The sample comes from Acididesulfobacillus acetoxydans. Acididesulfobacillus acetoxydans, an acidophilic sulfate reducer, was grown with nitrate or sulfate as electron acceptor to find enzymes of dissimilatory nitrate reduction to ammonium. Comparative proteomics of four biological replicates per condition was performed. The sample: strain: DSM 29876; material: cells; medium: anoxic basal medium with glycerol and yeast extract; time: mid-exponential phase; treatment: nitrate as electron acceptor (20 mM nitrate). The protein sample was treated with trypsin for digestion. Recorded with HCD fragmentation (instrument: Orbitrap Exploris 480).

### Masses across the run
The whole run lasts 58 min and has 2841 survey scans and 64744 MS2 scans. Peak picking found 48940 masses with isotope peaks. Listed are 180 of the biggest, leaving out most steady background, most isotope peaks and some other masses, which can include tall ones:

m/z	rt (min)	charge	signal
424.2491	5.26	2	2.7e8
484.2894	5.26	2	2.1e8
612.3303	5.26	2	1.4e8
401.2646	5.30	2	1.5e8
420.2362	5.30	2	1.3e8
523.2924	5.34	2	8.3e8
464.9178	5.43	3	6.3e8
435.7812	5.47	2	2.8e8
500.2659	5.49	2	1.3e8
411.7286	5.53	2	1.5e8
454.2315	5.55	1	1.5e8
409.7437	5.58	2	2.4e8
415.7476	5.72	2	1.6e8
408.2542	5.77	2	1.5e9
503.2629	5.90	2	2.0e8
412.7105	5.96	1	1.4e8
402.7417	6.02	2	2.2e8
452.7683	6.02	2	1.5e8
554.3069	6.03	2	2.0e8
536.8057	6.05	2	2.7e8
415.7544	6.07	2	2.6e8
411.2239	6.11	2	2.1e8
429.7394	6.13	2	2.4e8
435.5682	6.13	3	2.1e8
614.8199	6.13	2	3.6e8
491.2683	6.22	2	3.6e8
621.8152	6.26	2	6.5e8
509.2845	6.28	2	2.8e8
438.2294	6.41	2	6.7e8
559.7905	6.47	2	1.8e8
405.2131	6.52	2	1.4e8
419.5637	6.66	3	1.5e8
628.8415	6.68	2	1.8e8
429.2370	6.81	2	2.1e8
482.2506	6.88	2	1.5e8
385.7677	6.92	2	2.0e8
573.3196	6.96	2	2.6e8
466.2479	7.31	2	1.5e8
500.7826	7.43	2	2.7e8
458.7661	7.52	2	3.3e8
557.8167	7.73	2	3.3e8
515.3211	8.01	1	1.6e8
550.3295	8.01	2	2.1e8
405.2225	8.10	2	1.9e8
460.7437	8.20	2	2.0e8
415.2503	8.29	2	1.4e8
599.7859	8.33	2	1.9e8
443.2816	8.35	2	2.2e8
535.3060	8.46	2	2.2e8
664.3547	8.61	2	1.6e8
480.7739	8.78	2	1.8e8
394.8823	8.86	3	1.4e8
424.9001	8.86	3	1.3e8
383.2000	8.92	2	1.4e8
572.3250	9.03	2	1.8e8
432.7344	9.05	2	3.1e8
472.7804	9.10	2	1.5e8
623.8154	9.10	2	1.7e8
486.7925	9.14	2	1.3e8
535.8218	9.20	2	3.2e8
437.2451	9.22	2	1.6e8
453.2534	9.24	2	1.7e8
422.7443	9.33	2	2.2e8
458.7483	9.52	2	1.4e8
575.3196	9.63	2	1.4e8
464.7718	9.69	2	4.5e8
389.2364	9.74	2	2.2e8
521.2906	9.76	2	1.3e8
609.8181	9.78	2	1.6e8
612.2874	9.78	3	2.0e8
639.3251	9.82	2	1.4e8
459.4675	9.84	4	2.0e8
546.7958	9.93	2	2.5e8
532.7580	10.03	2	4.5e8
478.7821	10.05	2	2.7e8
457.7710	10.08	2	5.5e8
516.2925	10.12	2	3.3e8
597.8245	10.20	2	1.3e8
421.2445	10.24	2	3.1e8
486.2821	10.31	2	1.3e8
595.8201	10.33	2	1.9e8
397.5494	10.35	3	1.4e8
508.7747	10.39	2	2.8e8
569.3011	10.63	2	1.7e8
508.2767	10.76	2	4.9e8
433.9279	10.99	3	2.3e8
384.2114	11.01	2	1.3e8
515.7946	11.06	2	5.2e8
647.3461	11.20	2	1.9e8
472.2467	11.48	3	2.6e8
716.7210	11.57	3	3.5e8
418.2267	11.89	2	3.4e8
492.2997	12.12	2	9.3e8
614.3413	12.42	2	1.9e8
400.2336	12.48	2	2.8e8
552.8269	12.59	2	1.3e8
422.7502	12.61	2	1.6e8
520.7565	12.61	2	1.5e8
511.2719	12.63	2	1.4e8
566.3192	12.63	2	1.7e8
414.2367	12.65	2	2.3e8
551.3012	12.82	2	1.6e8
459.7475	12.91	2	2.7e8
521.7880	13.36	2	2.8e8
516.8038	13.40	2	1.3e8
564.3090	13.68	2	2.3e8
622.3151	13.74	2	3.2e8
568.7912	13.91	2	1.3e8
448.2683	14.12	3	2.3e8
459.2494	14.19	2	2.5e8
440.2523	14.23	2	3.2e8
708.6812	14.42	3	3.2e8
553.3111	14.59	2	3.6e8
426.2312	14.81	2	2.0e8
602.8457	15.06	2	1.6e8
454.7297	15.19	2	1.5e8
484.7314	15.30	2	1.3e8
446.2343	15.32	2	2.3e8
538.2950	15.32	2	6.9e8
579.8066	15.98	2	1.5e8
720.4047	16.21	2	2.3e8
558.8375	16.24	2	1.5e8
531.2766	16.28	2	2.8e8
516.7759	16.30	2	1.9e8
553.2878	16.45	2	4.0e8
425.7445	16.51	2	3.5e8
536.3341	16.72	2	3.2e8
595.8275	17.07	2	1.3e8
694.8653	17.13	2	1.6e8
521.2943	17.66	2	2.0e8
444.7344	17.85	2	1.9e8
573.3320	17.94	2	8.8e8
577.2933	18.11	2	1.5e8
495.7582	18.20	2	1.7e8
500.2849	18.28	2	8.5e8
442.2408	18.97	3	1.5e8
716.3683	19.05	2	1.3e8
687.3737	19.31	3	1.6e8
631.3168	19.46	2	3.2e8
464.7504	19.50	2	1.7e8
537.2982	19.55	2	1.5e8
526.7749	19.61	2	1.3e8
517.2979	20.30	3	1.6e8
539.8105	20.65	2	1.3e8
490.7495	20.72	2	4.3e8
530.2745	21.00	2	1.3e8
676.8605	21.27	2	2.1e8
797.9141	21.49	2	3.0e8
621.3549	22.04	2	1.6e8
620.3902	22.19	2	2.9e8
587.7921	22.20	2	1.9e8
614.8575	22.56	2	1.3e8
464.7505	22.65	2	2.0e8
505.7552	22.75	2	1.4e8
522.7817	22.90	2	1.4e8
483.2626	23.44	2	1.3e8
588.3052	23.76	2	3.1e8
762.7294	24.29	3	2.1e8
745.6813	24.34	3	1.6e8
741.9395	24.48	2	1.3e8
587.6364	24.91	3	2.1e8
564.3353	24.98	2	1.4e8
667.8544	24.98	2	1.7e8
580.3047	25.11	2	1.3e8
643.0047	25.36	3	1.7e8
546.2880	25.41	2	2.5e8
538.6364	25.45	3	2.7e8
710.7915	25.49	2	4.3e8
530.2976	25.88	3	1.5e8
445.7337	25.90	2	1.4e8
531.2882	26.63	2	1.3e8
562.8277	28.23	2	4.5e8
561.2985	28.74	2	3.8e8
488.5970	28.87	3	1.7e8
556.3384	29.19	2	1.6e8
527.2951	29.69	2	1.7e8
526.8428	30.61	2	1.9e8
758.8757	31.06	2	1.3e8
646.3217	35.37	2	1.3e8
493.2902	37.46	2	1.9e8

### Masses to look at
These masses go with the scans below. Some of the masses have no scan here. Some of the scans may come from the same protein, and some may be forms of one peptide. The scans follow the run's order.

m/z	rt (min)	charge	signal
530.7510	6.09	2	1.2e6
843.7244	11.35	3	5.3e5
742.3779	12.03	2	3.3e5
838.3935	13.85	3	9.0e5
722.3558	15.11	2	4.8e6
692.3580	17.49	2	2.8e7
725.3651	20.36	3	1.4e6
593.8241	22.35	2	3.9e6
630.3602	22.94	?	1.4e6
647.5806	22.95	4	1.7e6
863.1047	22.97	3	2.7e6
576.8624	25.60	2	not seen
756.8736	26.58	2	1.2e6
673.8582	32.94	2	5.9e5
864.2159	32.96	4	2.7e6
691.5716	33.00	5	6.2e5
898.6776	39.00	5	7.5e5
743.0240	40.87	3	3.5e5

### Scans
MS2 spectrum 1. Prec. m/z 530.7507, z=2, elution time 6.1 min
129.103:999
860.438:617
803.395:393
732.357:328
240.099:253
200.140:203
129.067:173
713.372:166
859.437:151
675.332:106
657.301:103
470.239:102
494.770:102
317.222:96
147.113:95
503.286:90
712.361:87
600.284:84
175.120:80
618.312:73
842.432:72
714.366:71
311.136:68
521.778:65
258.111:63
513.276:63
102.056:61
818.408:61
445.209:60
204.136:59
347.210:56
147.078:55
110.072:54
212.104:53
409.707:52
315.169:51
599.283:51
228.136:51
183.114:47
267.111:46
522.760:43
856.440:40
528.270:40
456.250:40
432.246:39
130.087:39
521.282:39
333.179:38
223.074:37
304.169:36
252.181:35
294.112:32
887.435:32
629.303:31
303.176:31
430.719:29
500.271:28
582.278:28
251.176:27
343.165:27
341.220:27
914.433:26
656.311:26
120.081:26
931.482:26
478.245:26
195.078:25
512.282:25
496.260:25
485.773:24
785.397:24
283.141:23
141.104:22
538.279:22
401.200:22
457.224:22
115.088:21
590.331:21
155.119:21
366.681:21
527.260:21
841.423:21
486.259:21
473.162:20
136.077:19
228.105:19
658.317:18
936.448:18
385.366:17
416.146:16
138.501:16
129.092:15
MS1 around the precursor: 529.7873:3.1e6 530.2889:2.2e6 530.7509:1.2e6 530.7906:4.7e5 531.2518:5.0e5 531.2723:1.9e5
Assignment: EQAGGDADGIK
Match confidence: confident
Other possibilities: n/a
Explained peaks: y1-H2O (129.103) | y9 (803.395) | y8 (732.357) | b2-H2O (240.099) | y7 (675.332) | y3 (317.222) | y1 (147.113) | y5 (503.286) | y6 (618.312) | b3-H2O (311.136) | b2 (258.111) | a1 (102.056) | y4 (432.246) | y1-NH3 (130.087) | y10-NH3 (914.433) | y10-H2O++ (457.224) | y8++ (366.681) | y5-NH3 (486.259) | y7-NH3 (658.317)
Probable second peptide in the scan: AKFLEHEGK (2+), giving b2 (200.140) | y2 (204.136) | y3 (333.179) | b3 (347.210) | y4 (470.239) | y5 (599.283) | y6 (712.361) | y7 (859.437)

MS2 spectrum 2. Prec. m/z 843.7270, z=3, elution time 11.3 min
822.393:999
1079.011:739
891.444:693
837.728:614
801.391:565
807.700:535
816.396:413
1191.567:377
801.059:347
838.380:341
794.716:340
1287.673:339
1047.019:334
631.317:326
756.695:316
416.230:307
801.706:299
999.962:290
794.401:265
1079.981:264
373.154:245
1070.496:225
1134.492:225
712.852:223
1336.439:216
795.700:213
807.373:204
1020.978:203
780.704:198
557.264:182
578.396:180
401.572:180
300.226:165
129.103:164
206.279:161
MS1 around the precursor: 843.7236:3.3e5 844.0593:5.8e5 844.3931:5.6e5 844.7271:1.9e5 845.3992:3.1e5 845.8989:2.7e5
Assignment: M(+15.99)PQGTTYM(+15.99)YHAQDKTLNTPGSR
Match confidence: fairly confident
Other possibilities: n/a
Explained peaks: parent-CH4SO+++ (822.393) | y19++ (1079.011) | parent-H2O+++ (837.728) | y21++ (1191.567) | y21+++ (794.716) | y12 (1287.673) | y6 (631.317) | y4 (416.230) | y17++ (999.962) | y14++ (794.401) | b3 (373.154) | y19-NH3++ (1070.496) | b20++ (1134.492)

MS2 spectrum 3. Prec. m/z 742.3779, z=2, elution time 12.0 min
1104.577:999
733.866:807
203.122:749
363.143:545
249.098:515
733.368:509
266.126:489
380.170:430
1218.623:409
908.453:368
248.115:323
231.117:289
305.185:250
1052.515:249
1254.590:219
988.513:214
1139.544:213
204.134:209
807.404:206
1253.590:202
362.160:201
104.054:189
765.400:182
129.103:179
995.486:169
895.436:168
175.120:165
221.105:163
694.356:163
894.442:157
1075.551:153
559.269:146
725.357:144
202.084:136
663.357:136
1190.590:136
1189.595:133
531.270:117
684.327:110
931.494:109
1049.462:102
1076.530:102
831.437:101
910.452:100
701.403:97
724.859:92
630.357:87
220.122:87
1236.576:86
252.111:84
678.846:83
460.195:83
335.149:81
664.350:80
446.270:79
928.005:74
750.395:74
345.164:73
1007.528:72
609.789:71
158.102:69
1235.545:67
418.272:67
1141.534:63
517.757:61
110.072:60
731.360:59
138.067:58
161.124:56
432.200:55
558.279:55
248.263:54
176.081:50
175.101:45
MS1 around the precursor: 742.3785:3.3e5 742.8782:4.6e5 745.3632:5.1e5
Assignment: QHNPVTGSGGMLTGK
Match confidence: confident
Other possibilities: n/a
Explained peaks: y12 (1104.577) | parent-NH3++ (733.866) | b3-NH3 (363.143) | b2-NH3 (249.098) | parent-H2O++ (733.368) | b2 (266.126) | b3 (380.170) | y13 (1218.623) | y10 (908.453) | b2-H2O (248.115) | y3 (305.185) | y2 (204.134) | y9 (807.404) | b3-H2O (362.160) | imm(M) (104.054) | y1-H2O (129.103) | b5-NH3 (559.269) | internal GSG (202.084) | y7 (663.357) | b11-NH3 (1049.462) | internal HN (252.111) | b4-NH3 (460.195) | y8 (750.395) | y11 (1007.528) | y4 (418.272) | imm(H) (110.072) | b5-H2O (558.279)
Probable second peptide in the scan: MVNSGTEATM(+15.99)SALR (2+), giving y1 (175.120) | b2 (231.117) | y6 (694.356) | y7 (765.400) | y8 (894.442) | y9 (995.486) | y10 (1052.515) | y11 (1139.544) | y12 (1253.590)

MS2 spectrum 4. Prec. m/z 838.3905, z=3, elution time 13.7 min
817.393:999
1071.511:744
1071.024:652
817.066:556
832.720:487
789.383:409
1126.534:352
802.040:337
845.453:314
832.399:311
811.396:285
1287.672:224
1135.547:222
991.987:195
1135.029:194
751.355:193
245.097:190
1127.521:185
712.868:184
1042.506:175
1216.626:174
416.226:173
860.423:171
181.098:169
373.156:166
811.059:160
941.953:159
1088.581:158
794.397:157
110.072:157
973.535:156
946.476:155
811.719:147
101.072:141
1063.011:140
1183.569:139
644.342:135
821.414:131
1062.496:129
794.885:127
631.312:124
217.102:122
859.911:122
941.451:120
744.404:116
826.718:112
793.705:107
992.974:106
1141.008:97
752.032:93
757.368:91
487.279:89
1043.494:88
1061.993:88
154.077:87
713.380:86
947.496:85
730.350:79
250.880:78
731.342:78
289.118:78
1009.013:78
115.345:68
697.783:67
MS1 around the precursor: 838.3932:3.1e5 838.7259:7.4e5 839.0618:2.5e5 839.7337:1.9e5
Relative to scan 2, this peptide measures about 16.01 Da lighter. Recurring here: that scan's b3, y4, y6, y12 and y14++. Shifted by that mass, divided by the ion's charge: that scan's y19++ to 1071.024, y21++ to 1183.569, y21+++ to 789.383.
Assignment: M(+15.99)PQGTTYMYHAQDKTLNTPGSR
Match confidence: confident
Other possibilities: n/a
Explained peaks: y19++ (1071.024) | parent-CH4SO+++ (817.066) | parent-NH3+++ (832.720) | y21+++ (789.383) | y20-NH3++ (1126.534) | y8 (845.453) | parent-H2O+++ (832.399) | y12 (1287.672) | y17++ (991.987) | y20++ (1135.029) | b2 (245.097) | y13++ (712.868) | y18++ (1042.506) | y11 (1216.626) | y4 (416.226) | b2-CH4SO (181.098) | b3 (373.156) | y16++ M+1 (941.953) | y10 (1088.581) | y14++ (794.397) | imm(H) (110.072) | y9 (973.535) | imm(Q) (101.072) | y21++ (1183.569) | y12++ (644.342) | y19-NH3++ (1062.496) | y6 (631.312) | a2 (217.102) | y15++ (859.911) | y16++ (941.451) | y7 (744.404) | y9++ (487.279) | y19-H2O++ (1061.993) | b7-CH4SO (731.342)

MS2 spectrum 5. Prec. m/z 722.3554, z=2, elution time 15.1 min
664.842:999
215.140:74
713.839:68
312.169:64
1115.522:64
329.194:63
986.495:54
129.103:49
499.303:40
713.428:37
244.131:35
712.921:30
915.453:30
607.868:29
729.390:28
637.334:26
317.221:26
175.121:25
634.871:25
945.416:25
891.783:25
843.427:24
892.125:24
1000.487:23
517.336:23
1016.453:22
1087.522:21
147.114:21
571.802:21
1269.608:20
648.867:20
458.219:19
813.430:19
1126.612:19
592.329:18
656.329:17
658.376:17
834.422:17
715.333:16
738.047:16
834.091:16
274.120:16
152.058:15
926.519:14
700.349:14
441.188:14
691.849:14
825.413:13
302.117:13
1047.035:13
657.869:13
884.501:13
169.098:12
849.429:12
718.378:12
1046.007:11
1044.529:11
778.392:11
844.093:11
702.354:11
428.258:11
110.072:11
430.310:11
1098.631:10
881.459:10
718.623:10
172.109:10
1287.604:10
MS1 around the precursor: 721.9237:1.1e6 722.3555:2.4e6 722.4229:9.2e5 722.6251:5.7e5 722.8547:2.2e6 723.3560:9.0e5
Assignment: DWRAGETEAVPGR
Match confidence: confident
Other possibilities: n/a
Explained peaks: y12++ (664.842) | parent-NH3++ (713.839) | y3-NH3 (312.169) | b10 (1115.522) | y3 (329.194) | y10 (986.495) | y5 (499.303) | y9 (915.453) | y7 (729.390) | y1 (175.121) | b8 (945.416) | b9 (1016.453) | a10 (1087.522) | y11++ (571.802) | b12 (1269.608) | b3 (458.219) | y12-NH3++ (656.329) | b6 (715.333) | a2 (274.120) | b3-NH3 (441.188) | b2 (302.117) | y4 (428.258)
Probable second peptide in the scan: IDRENGKISLGLK (2+), giving y1 (147.114) | y3 (317.221) | y5 (517.336) | b7 (813.430) | b8 (926.519)

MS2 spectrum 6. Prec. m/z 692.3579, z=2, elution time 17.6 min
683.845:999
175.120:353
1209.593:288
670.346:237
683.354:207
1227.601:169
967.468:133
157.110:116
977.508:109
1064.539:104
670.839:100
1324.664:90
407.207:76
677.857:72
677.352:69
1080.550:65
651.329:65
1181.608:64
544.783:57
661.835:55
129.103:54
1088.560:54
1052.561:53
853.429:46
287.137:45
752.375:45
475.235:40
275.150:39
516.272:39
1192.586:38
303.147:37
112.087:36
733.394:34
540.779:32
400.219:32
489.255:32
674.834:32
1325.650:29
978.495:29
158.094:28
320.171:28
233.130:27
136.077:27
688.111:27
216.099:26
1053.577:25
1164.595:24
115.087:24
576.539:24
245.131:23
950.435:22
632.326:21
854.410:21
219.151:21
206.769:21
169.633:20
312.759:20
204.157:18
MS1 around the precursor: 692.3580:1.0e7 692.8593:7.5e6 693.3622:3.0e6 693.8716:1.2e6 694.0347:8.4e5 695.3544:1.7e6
Assignment: RYSPFTTNIER
Match confidence: confident
Other possibilities: n/a
Explained peaks: parent-NH3++ (683.845) | y1 (175.120) | b10 (1209.593) | parent-H2O++ (683.354) | y10 (1227.601) | b8 (967.468) | y1-H2O (157.110) | y8 (977.508) | y9 (1064.539) | b3 (407.207) | b9 (1080.550) | b5 (651.329) | a9 (1052.561) | b7 (853.429) | y2-NH3 (287.137) | b6 (752.375) | b8-H2O++ (475.235) | b2-NH3 (303.147) | imm(R-NH3) (112.087) | y6 (733.394) | b9++ (540.779) | y3-NH3 (400.219) | y8++ (489.255) | y1-NH3 (158.094) | b2 (320.171) | imm(Y) (136.077) | internal TN (216.099) | internal PF (245.131) | b8-NH3 (950.435)

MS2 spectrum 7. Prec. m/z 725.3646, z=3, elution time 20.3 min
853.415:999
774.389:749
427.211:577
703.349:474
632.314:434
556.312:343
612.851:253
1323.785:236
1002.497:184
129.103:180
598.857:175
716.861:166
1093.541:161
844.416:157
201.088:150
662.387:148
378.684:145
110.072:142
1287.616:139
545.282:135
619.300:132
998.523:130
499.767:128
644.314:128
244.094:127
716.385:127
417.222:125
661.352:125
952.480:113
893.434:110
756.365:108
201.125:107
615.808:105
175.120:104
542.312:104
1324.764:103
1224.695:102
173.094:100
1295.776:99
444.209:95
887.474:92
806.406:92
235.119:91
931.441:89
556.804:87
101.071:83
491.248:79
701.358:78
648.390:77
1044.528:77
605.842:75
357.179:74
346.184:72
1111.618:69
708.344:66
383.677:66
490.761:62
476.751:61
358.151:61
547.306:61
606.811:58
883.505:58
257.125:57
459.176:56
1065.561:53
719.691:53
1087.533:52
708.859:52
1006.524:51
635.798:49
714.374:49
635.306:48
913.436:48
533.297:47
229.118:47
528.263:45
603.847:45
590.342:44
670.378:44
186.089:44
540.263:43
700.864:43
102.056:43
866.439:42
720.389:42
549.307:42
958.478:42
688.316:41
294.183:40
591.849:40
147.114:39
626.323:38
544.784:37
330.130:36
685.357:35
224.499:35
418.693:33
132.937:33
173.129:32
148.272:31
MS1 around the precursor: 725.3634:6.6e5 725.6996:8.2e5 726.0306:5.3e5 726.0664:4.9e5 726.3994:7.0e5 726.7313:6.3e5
Assignment: AEEEKTGVSLQDIAASQAGNR
Match confidence: confident
Other possibilities: n/a
Explained peaks: y8 (774.389) | y7 (703.349) | y6 (632.314) | y10 (1002.497) | b8 (844.416) | b2 (201.088) | b12 (1287.616) | y5 (545.282) | b12++ (644.314) | y4 (417.222) | y1 (175.120) | a2 (173.094) | internal SLQD (444.209) | y9 (887.474) | b16-H2O++ (806.406) | b9 (931.441) | imm(Q) (101.071) | b10 (1044.528) | internal LQD (357.179) | y3 (346.184) | internal QAG (257.125) | b4 (459.176) | parent-NH3+++ (719.691) | b12-NH3++ (635.798) | b12-H2O++ (635.306) | b9-H2O (913.436) | y5-NH3 (528.263) | imm(E) (102.056) | b6 (688.316) | b3 (330.130)
Probable second peptide in the scan: AGLRKEEVDLLVPHQANMR (3+), giving y5 (619.300) | y6 (756.365) | y7 (853.415) | b8 (883.505) | y8 (952.480) | y9 (1065.561) | b10 (1111.618) | b11 (1224.695)

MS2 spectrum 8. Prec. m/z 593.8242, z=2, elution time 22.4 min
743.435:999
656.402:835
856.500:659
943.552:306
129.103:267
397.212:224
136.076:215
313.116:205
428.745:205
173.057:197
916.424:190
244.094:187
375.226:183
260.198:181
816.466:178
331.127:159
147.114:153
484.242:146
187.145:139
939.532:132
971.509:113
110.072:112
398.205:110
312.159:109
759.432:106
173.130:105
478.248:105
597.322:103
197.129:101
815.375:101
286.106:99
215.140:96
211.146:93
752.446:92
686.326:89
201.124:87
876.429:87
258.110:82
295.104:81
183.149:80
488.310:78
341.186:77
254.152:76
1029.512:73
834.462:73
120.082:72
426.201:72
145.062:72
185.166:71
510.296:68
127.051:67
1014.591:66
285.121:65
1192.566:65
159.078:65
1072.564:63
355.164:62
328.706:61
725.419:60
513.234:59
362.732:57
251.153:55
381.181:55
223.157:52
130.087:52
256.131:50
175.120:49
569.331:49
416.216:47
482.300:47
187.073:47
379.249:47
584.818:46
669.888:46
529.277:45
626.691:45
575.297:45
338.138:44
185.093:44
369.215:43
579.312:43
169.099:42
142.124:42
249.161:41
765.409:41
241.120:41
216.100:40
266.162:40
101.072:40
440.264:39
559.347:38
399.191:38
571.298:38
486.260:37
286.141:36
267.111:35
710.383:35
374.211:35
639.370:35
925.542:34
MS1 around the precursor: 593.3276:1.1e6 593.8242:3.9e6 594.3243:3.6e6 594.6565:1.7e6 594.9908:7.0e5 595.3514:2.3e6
Assignment: GDASLSPAIDLK
Match confidence: confident
Other possibilities: n/a
Explained peaks: y7 (743.435) | y6 (656.402) | y9 (943.552) | y1-H2O (129.103) | internal PAID (397.212) | b4-H2O (313.116) | b2 (173.057) | b3 (244.094) | y3 (375.226) | y2 (260.198) | b4 (331.127) | y1 (147.114) | internal SL-CO (173.130) | internal SL (201.124) | y4 (488.310) | b5-H2O (426.201) | a2 (145.062) | internal PAIDL (510.296) | y10 (1014.591) | internal AS (159.078) | y6++ (328.706) | y7-H2O (725.419) | b6-H2O (513.234) | y1-NH3 (130.087) | internal SPA (256.131) | internal DA (187.073) | parent-H2O++ (584.818) | internal SP (185.093) | internal LSPA (369.215) | internal PA (169.099) | a3 (216.100) | y5 (559.347) | y6-NH3 (639.370) | y9-H2O (925.542)
Probable second peptide in the scan: KHIPIYLTEDMVGHK (3+), giving b2 (266.162) | b3 (379.249) | y4 (440.264) | b6 (752.446) | y7 (815.375) | y8 (916.424) | y9 (1029.512) | y10 (1192.566)

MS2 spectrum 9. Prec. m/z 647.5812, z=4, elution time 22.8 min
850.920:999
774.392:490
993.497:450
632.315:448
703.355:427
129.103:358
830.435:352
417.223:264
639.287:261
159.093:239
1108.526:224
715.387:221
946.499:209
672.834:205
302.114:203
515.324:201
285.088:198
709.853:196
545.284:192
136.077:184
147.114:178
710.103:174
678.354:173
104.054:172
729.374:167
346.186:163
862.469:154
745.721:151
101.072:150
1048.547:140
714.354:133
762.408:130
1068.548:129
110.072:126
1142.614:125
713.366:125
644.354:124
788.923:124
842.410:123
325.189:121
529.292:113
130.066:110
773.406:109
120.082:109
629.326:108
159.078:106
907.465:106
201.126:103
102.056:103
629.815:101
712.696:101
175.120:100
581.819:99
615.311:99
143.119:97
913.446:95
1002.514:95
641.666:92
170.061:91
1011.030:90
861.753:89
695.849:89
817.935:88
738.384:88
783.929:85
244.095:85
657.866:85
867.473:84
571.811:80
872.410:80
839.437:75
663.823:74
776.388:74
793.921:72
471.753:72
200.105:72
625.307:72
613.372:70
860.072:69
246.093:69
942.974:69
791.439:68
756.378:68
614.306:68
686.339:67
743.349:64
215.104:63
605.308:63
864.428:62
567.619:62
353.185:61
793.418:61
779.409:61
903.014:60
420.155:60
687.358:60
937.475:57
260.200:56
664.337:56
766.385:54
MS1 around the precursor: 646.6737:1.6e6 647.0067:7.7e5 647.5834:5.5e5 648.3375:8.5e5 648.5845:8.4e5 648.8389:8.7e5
Compared with scan 7, this peptide measures about 413.22 Da heavier. The peaks in common include that scan's y1, y3, y4, y5, y6, y7, y8 and y10. Moved by the same mass, divided by the ion's charge: scan 7's b2 to 614.306 (b5 here), b3 to 743.349 (b6 here), b4 to 872.410 (b7 here), b12++ to 850.920 (b15++ here).
Assignment: AWRAEEEKTGVSLQDIAASQAGNR
Match confidence: confident
Other possibilities: n/a
Explained peaks: b15++ (850.920) | y8 (774.392) | y6 (632.315) | y7 (703.355) | y4 (417.223) | imm(W) (159.093) | y14++ (715.387) | b12++ (672.834) | y5 (545.284) | b13++ (729.374) | y3 (346.186) | imm(Q) (101.072) | b15-NH3++ (842.410) | b11++ (629.326) | b16++ (907.465) | imm(E) (102.056) | y1 (175.120) | y10 (1002.514) | b7 (872.410) | y23+++ (839.437) | b12-H2O++ (663.823) | b14++ M+1 (793.921) | b17++ (942.974) | y8-H2O (756.378) | b5 (614.306) | b6 (743.349) | b16+++ (605.308) | b15+++ (567.619) | b14++ (793.418)
Probable second peptide in the scan: WDYGEEPSALK (2+), giving y1 (147.114) | y2 (260.200) | b2 (302.114) | y5 (515.324) | y7 (773.406) | y8 (830.435) | y9 (993.497) | y10 (1108.526)

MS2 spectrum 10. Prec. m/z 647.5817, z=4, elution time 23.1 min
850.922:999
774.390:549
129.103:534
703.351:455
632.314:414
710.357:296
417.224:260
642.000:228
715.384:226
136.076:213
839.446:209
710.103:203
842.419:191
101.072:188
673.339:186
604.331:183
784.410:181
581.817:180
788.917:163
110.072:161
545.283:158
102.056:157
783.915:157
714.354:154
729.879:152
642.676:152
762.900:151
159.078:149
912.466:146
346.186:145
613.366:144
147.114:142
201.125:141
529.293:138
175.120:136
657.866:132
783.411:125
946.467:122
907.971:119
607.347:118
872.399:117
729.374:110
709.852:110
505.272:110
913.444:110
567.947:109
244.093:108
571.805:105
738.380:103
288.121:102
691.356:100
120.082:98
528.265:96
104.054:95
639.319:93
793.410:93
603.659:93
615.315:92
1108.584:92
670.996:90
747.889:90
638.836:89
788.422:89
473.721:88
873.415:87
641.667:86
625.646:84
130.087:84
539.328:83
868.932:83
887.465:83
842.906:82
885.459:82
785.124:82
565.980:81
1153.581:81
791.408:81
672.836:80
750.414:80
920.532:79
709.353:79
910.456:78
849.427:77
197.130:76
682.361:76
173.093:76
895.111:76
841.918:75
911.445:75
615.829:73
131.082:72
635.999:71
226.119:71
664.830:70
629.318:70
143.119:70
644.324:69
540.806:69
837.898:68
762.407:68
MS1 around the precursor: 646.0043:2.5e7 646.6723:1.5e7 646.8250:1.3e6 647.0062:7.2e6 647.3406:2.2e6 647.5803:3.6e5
The same precursor as scan 9 and at about the same time. Shared peaks include scan 9's y1, y3, y4, y5, y6, y7, y8 and y14++.
Assignment: AWRAEEEKTGVSLQDIAASQAGNR
Match confidence: confident
Other possibilities: n/a
Explained peaks: b15++ (850.922) | y8 (774.390) | y7 (703.351) | y6 (632.314) | y4 (417.224) | y14++ (715.384) | b15-NH3++ (842.419) | imm(Q) (101.072) | b14-H2O++ (784.410) | y5 (545.283) | imm(E) (102.056) | b13++ M+1 (729.879) | y3 (346.186) | y1 (175.120) | b7 (872.399) | b13++ (729.374) | b14++ (793.410) | y9 (887.465) | b12++ (672.836) | b15-H2O++ (841.918) | b11++ (629.318)

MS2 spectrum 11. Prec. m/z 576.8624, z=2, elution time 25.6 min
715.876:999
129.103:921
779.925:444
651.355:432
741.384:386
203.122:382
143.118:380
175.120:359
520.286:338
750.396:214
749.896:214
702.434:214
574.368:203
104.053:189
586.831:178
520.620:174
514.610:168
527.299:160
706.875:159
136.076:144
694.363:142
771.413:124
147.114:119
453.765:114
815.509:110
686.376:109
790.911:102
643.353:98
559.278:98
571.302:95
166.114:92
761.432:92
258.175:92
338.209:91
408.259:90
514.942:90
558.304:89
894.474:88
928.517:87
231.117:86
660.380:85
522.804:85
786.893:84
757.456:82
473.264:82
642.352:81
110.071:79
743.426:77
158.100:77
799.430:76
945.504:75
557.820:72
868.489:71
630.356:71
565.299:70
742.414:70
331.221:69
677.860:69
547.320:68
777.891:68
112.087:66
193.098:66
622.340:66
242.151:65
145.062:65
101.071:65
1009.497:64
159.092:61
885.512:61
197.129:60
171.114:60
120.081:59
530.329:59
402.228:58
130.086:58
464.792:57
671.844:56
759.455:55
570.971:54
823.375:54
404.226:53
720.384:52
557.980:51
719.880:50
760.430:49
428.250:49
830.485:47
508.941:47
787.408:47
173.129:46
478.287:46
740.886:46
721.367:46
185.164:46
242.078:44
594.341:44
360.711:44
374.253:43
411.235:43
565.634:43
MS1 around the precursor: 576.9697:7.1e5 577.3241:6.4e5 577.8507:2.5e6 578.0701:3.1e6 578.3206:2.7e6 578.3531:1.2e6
Assignment: (-17.03)-QIILQTVAKR
Match confidence: fairly confident
Other possibilities: n/a
Explained peaks: y1 (175.120) | y6 (702.434) | y5 (574.368) | y7 (815.509) | b3 (338.209) | y7++ (408.259) | imm(R-NH3) (112.087) | imm(Q) (101.071) | a2 (197.129) | y3 (374.253)

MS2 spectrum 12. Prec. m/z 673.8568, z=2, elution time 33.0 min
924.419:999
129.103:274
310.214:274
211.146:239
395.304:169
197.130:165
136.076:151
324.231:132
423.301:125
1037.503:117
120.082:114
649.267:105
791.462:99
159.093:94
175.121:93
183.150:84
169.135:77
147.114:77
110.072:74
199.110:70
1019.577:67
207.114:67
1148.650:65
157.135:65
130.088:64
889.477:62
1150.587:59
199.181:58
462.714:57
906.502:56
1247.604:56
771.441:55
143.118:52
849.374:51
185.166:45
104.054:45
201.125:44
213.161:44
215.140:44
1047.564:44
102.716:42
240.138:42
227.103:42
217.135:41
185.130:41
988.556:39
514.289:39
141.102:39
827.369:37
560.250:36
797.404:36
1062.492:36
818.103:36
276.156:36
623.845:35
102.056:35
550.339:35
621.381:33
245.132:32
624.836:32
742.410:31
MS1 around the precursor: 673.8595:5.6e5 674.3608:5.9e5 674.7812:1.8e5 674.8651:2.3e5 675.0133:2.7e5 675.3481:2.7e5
Assignment: VPLIPGFTMDEK
Match confidence: confident
Other possibilities: n/a
Explained peaks: y8 (924.419) | y1-H2O (129.103) | b3 (310.214) | internal PL (211.146) | a4 (395.304) | b2 (197.130) | internal PLI (324.231) | b4 (423.301) | y9 (1037.503) | imm(F) (120.082) | internal PGFTMD (649.267) | internal PL-CO (183.150) | a2 (169.135) | y1 (147.114) | y1-NH3 (130.088) | y10 (1150.587) | y8++ (462.714) | imm(M) (104.054) | y7 (827.369) | y2 (276.156) | imm(E) (102.056)

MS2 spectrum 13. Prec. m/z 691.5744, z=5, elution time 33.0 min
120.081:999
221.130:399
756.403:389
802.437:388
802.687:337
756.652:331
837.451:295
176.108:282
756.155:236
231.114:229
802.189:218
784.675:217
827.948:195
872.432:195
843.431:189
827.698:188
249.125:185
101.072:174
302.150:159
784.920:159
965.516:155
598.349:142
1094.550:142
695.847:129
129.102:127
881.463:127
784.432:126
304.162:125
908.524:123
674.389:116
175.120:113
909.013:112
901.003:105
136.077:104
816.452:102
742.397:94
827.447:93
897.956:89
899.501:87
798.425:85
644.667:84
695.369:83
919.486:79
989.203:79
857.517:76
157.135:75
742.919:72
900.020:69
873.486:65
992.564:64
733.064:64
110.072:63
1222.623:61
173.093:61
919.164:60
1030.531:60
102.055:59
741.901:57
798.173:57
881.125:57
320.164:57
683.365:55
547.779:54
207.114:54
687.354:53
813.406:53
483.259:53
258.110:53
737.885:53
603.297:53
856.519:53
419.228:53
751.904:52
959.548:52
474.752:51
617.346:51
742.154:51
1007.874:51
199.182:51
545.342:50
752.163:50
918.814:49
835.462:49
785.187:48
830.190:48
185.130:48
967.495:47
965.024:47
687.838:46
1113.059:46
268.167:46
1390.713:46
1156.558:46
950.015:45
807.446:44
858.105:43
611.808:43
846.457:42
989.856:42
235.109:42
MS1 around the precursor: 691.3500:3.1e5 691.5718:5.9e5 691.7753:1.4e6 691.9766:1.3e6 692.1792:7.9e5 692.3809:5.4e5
Assignment: FTALGPLLEKNPLGAHGISFPAQEQYEELKR
Match confidence: confident
Other possibilities: n/a
Explained peaks: imm(F) (120.081) | a2 (221.130) | y6 (837.451) | b2-H2O (231.114) | b2 (249.125) | imm(Q) (101.072) | b3-H2O (302.150) | y7 (965.516) | y8 (1094.550) | y11++ (695.847) | y23+++ M+1 (881.463) | y5 (674.389) | y1 (175.120) | imm(Y) (136.077) | y15++ (897.956) | y16+++ (644.667) | imm(H) (110.072) | y9 (1222.623) | y18++ (1030.531) | imm(E) (102.055) | y23+++ (881.125) | b3 (320.164) | y8++ (547.779) | y18+++ (687.354) | y7++ (483.259) | y9-NH3++ (603.297) | y6++ (419.228) | y7-NH3++ (474.752) | y27+++ (1007.874) | y4 (545.342) | y24+++ (918.814) | internal LGP (268.167) | y11 (1390.713) | b19-H2O++ (950.015) | y9++ (611.808)

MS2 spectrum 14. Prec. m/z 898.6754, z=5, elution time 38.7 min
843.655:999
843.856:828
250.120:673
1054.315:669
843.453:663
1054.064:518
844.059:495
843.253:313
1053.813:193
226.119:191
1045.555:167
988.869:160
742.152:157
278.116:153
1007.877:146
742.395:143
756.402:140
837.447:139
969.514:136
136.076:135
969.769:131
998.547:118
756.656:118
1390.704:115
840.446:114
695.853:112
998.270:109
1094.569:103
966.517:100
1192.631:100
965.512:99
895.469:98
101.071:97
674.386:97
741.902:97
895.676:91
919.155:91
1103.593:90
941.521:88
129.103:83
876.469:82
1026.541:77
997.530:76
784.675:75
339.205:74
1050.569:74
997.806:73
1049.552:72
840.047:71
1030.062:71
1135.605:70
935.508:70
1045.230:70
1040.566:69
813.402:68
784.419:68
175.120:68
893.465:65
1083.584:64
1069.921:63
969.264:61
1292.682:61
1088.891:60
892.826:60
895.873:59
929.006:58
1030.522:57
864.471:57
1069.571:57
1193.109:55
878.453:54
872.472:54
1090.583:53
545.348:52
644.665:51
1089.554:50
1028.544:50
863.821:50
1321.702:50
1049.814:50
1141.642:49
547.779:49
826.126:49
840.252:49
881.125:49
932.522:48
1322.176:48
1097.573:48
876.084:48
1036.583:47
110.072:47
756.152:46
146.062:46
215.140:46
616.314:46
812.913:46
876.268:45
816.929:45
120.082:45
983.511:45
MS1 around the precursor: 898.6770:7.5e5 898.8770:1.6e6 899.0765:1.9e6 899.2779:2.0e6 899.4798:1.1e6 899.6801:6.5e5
Compared with scan 13, the neutral mass is about 1035.50 Da heavier. Shared peaks include that scan's y8, y8++, y11, y11++, y16+++, y18++, y23+++ and y27+++.
Assignment: NYPQIYEKFTALGPLLEKNPLGAHGISFPAQEQYEELKR
Match confidence: fairly confident
Other possibilities: n/a
Explained peaks: y37^5 M+2 (843.655) | y37^5 M+3 (843.856) | a2 (250.120) | y37^5 M+1 (843.453) | y37^5 (843.253) | y28+++ (1045.555) | y26+++ (988.869) | b2 (278.116) | y27+++ (1007.877) | y6 (837.447) | imm(Y) (136.076) | y11 (1390.704) | y11++ (695.853) | y8 (1094.569) | y7 M+1 (966.517) | y21++ (1192.631) | y7 (965.512) | imm(Q) (101.071) | y5 (674.386) | internal PQI (339.205) | y20++ (1135.605) | y1 (175.120) | y18++ (1030.522) | y4 (545.348) | y16+++ (644.665) | y8++ (547.779) | y23+++ (881.125) | imm(H) (110.072) | b5 (616.314) | y13++ (812.913) | imm(F) (120.082)

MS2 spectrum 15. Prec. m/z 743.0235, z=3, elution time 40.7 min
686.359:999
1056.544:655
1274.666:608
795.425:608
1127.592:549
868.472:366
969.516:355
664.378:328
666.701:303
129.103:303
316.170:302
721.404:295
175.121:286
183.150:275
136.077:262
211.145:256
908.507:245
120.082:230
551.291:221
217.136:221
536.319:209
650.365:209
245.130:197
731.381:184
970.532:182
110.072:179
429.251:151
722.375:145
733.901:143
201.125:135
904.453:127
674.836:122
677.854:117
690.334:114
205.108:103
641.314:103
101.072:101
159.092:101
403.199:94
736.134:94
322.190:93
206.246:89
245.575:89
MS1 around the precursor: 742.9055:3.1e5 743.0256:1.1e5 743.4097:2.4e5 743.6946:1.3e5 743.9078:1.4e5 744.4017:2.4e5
Assignment: WNIHSMYGDSQIMQTLFR
Match confidence: fairly confident
Other possibilities: n/a
Explained peaks: y6 (795.425) | y5 (664.378) | y1 (175.121) | imm(Y) (136.077) | y7 (908.507) | imm(F) (120.082) | y4 (536.319) | imm(H) (110.072) | imm(Q) (101.072) | imm(W) (159.092) | y2 (322.190)
Probable second peptide in the scan: IPFASTFAVFATGR (2+), giving b2 (211.145) | b4 (429.251) | y6 (650.365) | y7 (721.404) | y8 (868.472) | y9 (969.516) | y11 (1127.592) | y12 (1274.666)

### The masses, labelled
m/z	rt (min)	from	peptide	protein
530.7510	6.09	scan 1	EQAGGDADGIK	L-erythro-3,5-diaminohexanoate dehydrogenase (A0A8S0XBM3)
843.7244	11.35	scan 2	M(+15.99)PQGTTYM(+15.99)YHAQDKTLNTPGSR	nitrate reductase (quinone) (A0A8S0WF62)
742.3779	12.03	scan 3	QHNPVTGSGGMLTGK	L-erythro-3,5-diaminohexanoate dehydrogenase (A0A8S0XBM3)
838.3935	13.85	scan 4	M(+15.99)PQGTTYMYHAQDKTLNTPGSR	nitrate reductase (quinone) (A0A8S0WF62)
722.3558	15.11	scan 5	DWRAGETEAVPGR	nitrate reductase (quinone) (A0A8S0WF62)
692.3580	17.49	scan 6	RYSPFTTNIER	nitrate reductase (quinone) (A0A8S0WF62)
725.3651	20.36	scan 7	AEEEKTGVSLQDIAASQAGNR	nitrate reductase (quinone) (A0A8S0WF62)
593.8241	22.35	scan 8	GDASLSPAIDLK	L-erythro-3,5-diaminohexanoate dehydrogenase (A0A8S0XBM3)
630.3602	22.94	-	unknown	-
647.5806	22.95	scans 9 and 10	AWRAEEEKTGVSLQDIAASQAGNR	nitrate reductase (quinone) (A0A8S0WF62)
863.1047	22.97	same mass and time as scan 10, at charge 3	AWRAEEEKTGVSLQDIAASQAGNR	nitrate reductase (quinone) (A0A8S0WF62)
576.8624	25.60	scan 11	(-17.03)-QIILQTVAKR	L-erythro-3,5-diaminohexanoate dehydrogenase (A0A8S0XBM3)
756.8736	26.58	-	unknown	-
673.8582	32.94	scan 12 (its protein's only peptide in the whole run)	VPLIPGFTMDEK	Pyruvate formate-lyase 2-activating enzyme (A0A8S0X3I0) (rests on one peptide)
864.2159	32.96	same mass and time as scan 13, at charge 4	FTALGPLLEKNPLGAHGISFPAQEQYEELKR	nitrate reductase (quinone) (A0A8S0WF62)
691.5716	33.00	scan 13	FTALGPLLEKNPLGAHGISFPAQEQYEELKR	nitrate reductase (quinone) (A0A8S0WF62)
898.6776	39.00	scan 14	NYPQIYEKFTALGPLLEKNPLGAHGISFPAQEQYEELKR	nitrate reductase (quinone) (A0A8S0WF62)
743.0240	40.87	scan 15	WNIHSMYGDSQIMQTLFR	nitrate reductase (quinone) (A0A8S0WF62)

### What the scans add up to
- Scans 1, 3, 8 and 11: 4 peptides of L-erythro-3,5-diaminohexanoate dehydrogenase (DEACI_2072, A0A8S0XBM3). These scans cover residues 57-77, 80-94 and 104-115 of its 352 residues.
- Scans 2, 4, 5, 6, 7, 9, 10, 13, 14 and 15: 8 peptides of nitrate reductase (quinone) (DEACI_1355, A0A8S0WF62). These scans cover residues 860-872, 883-921, 963-986, 1014-1024, 1088-1105 and 1147-1168 of its 1228 residues.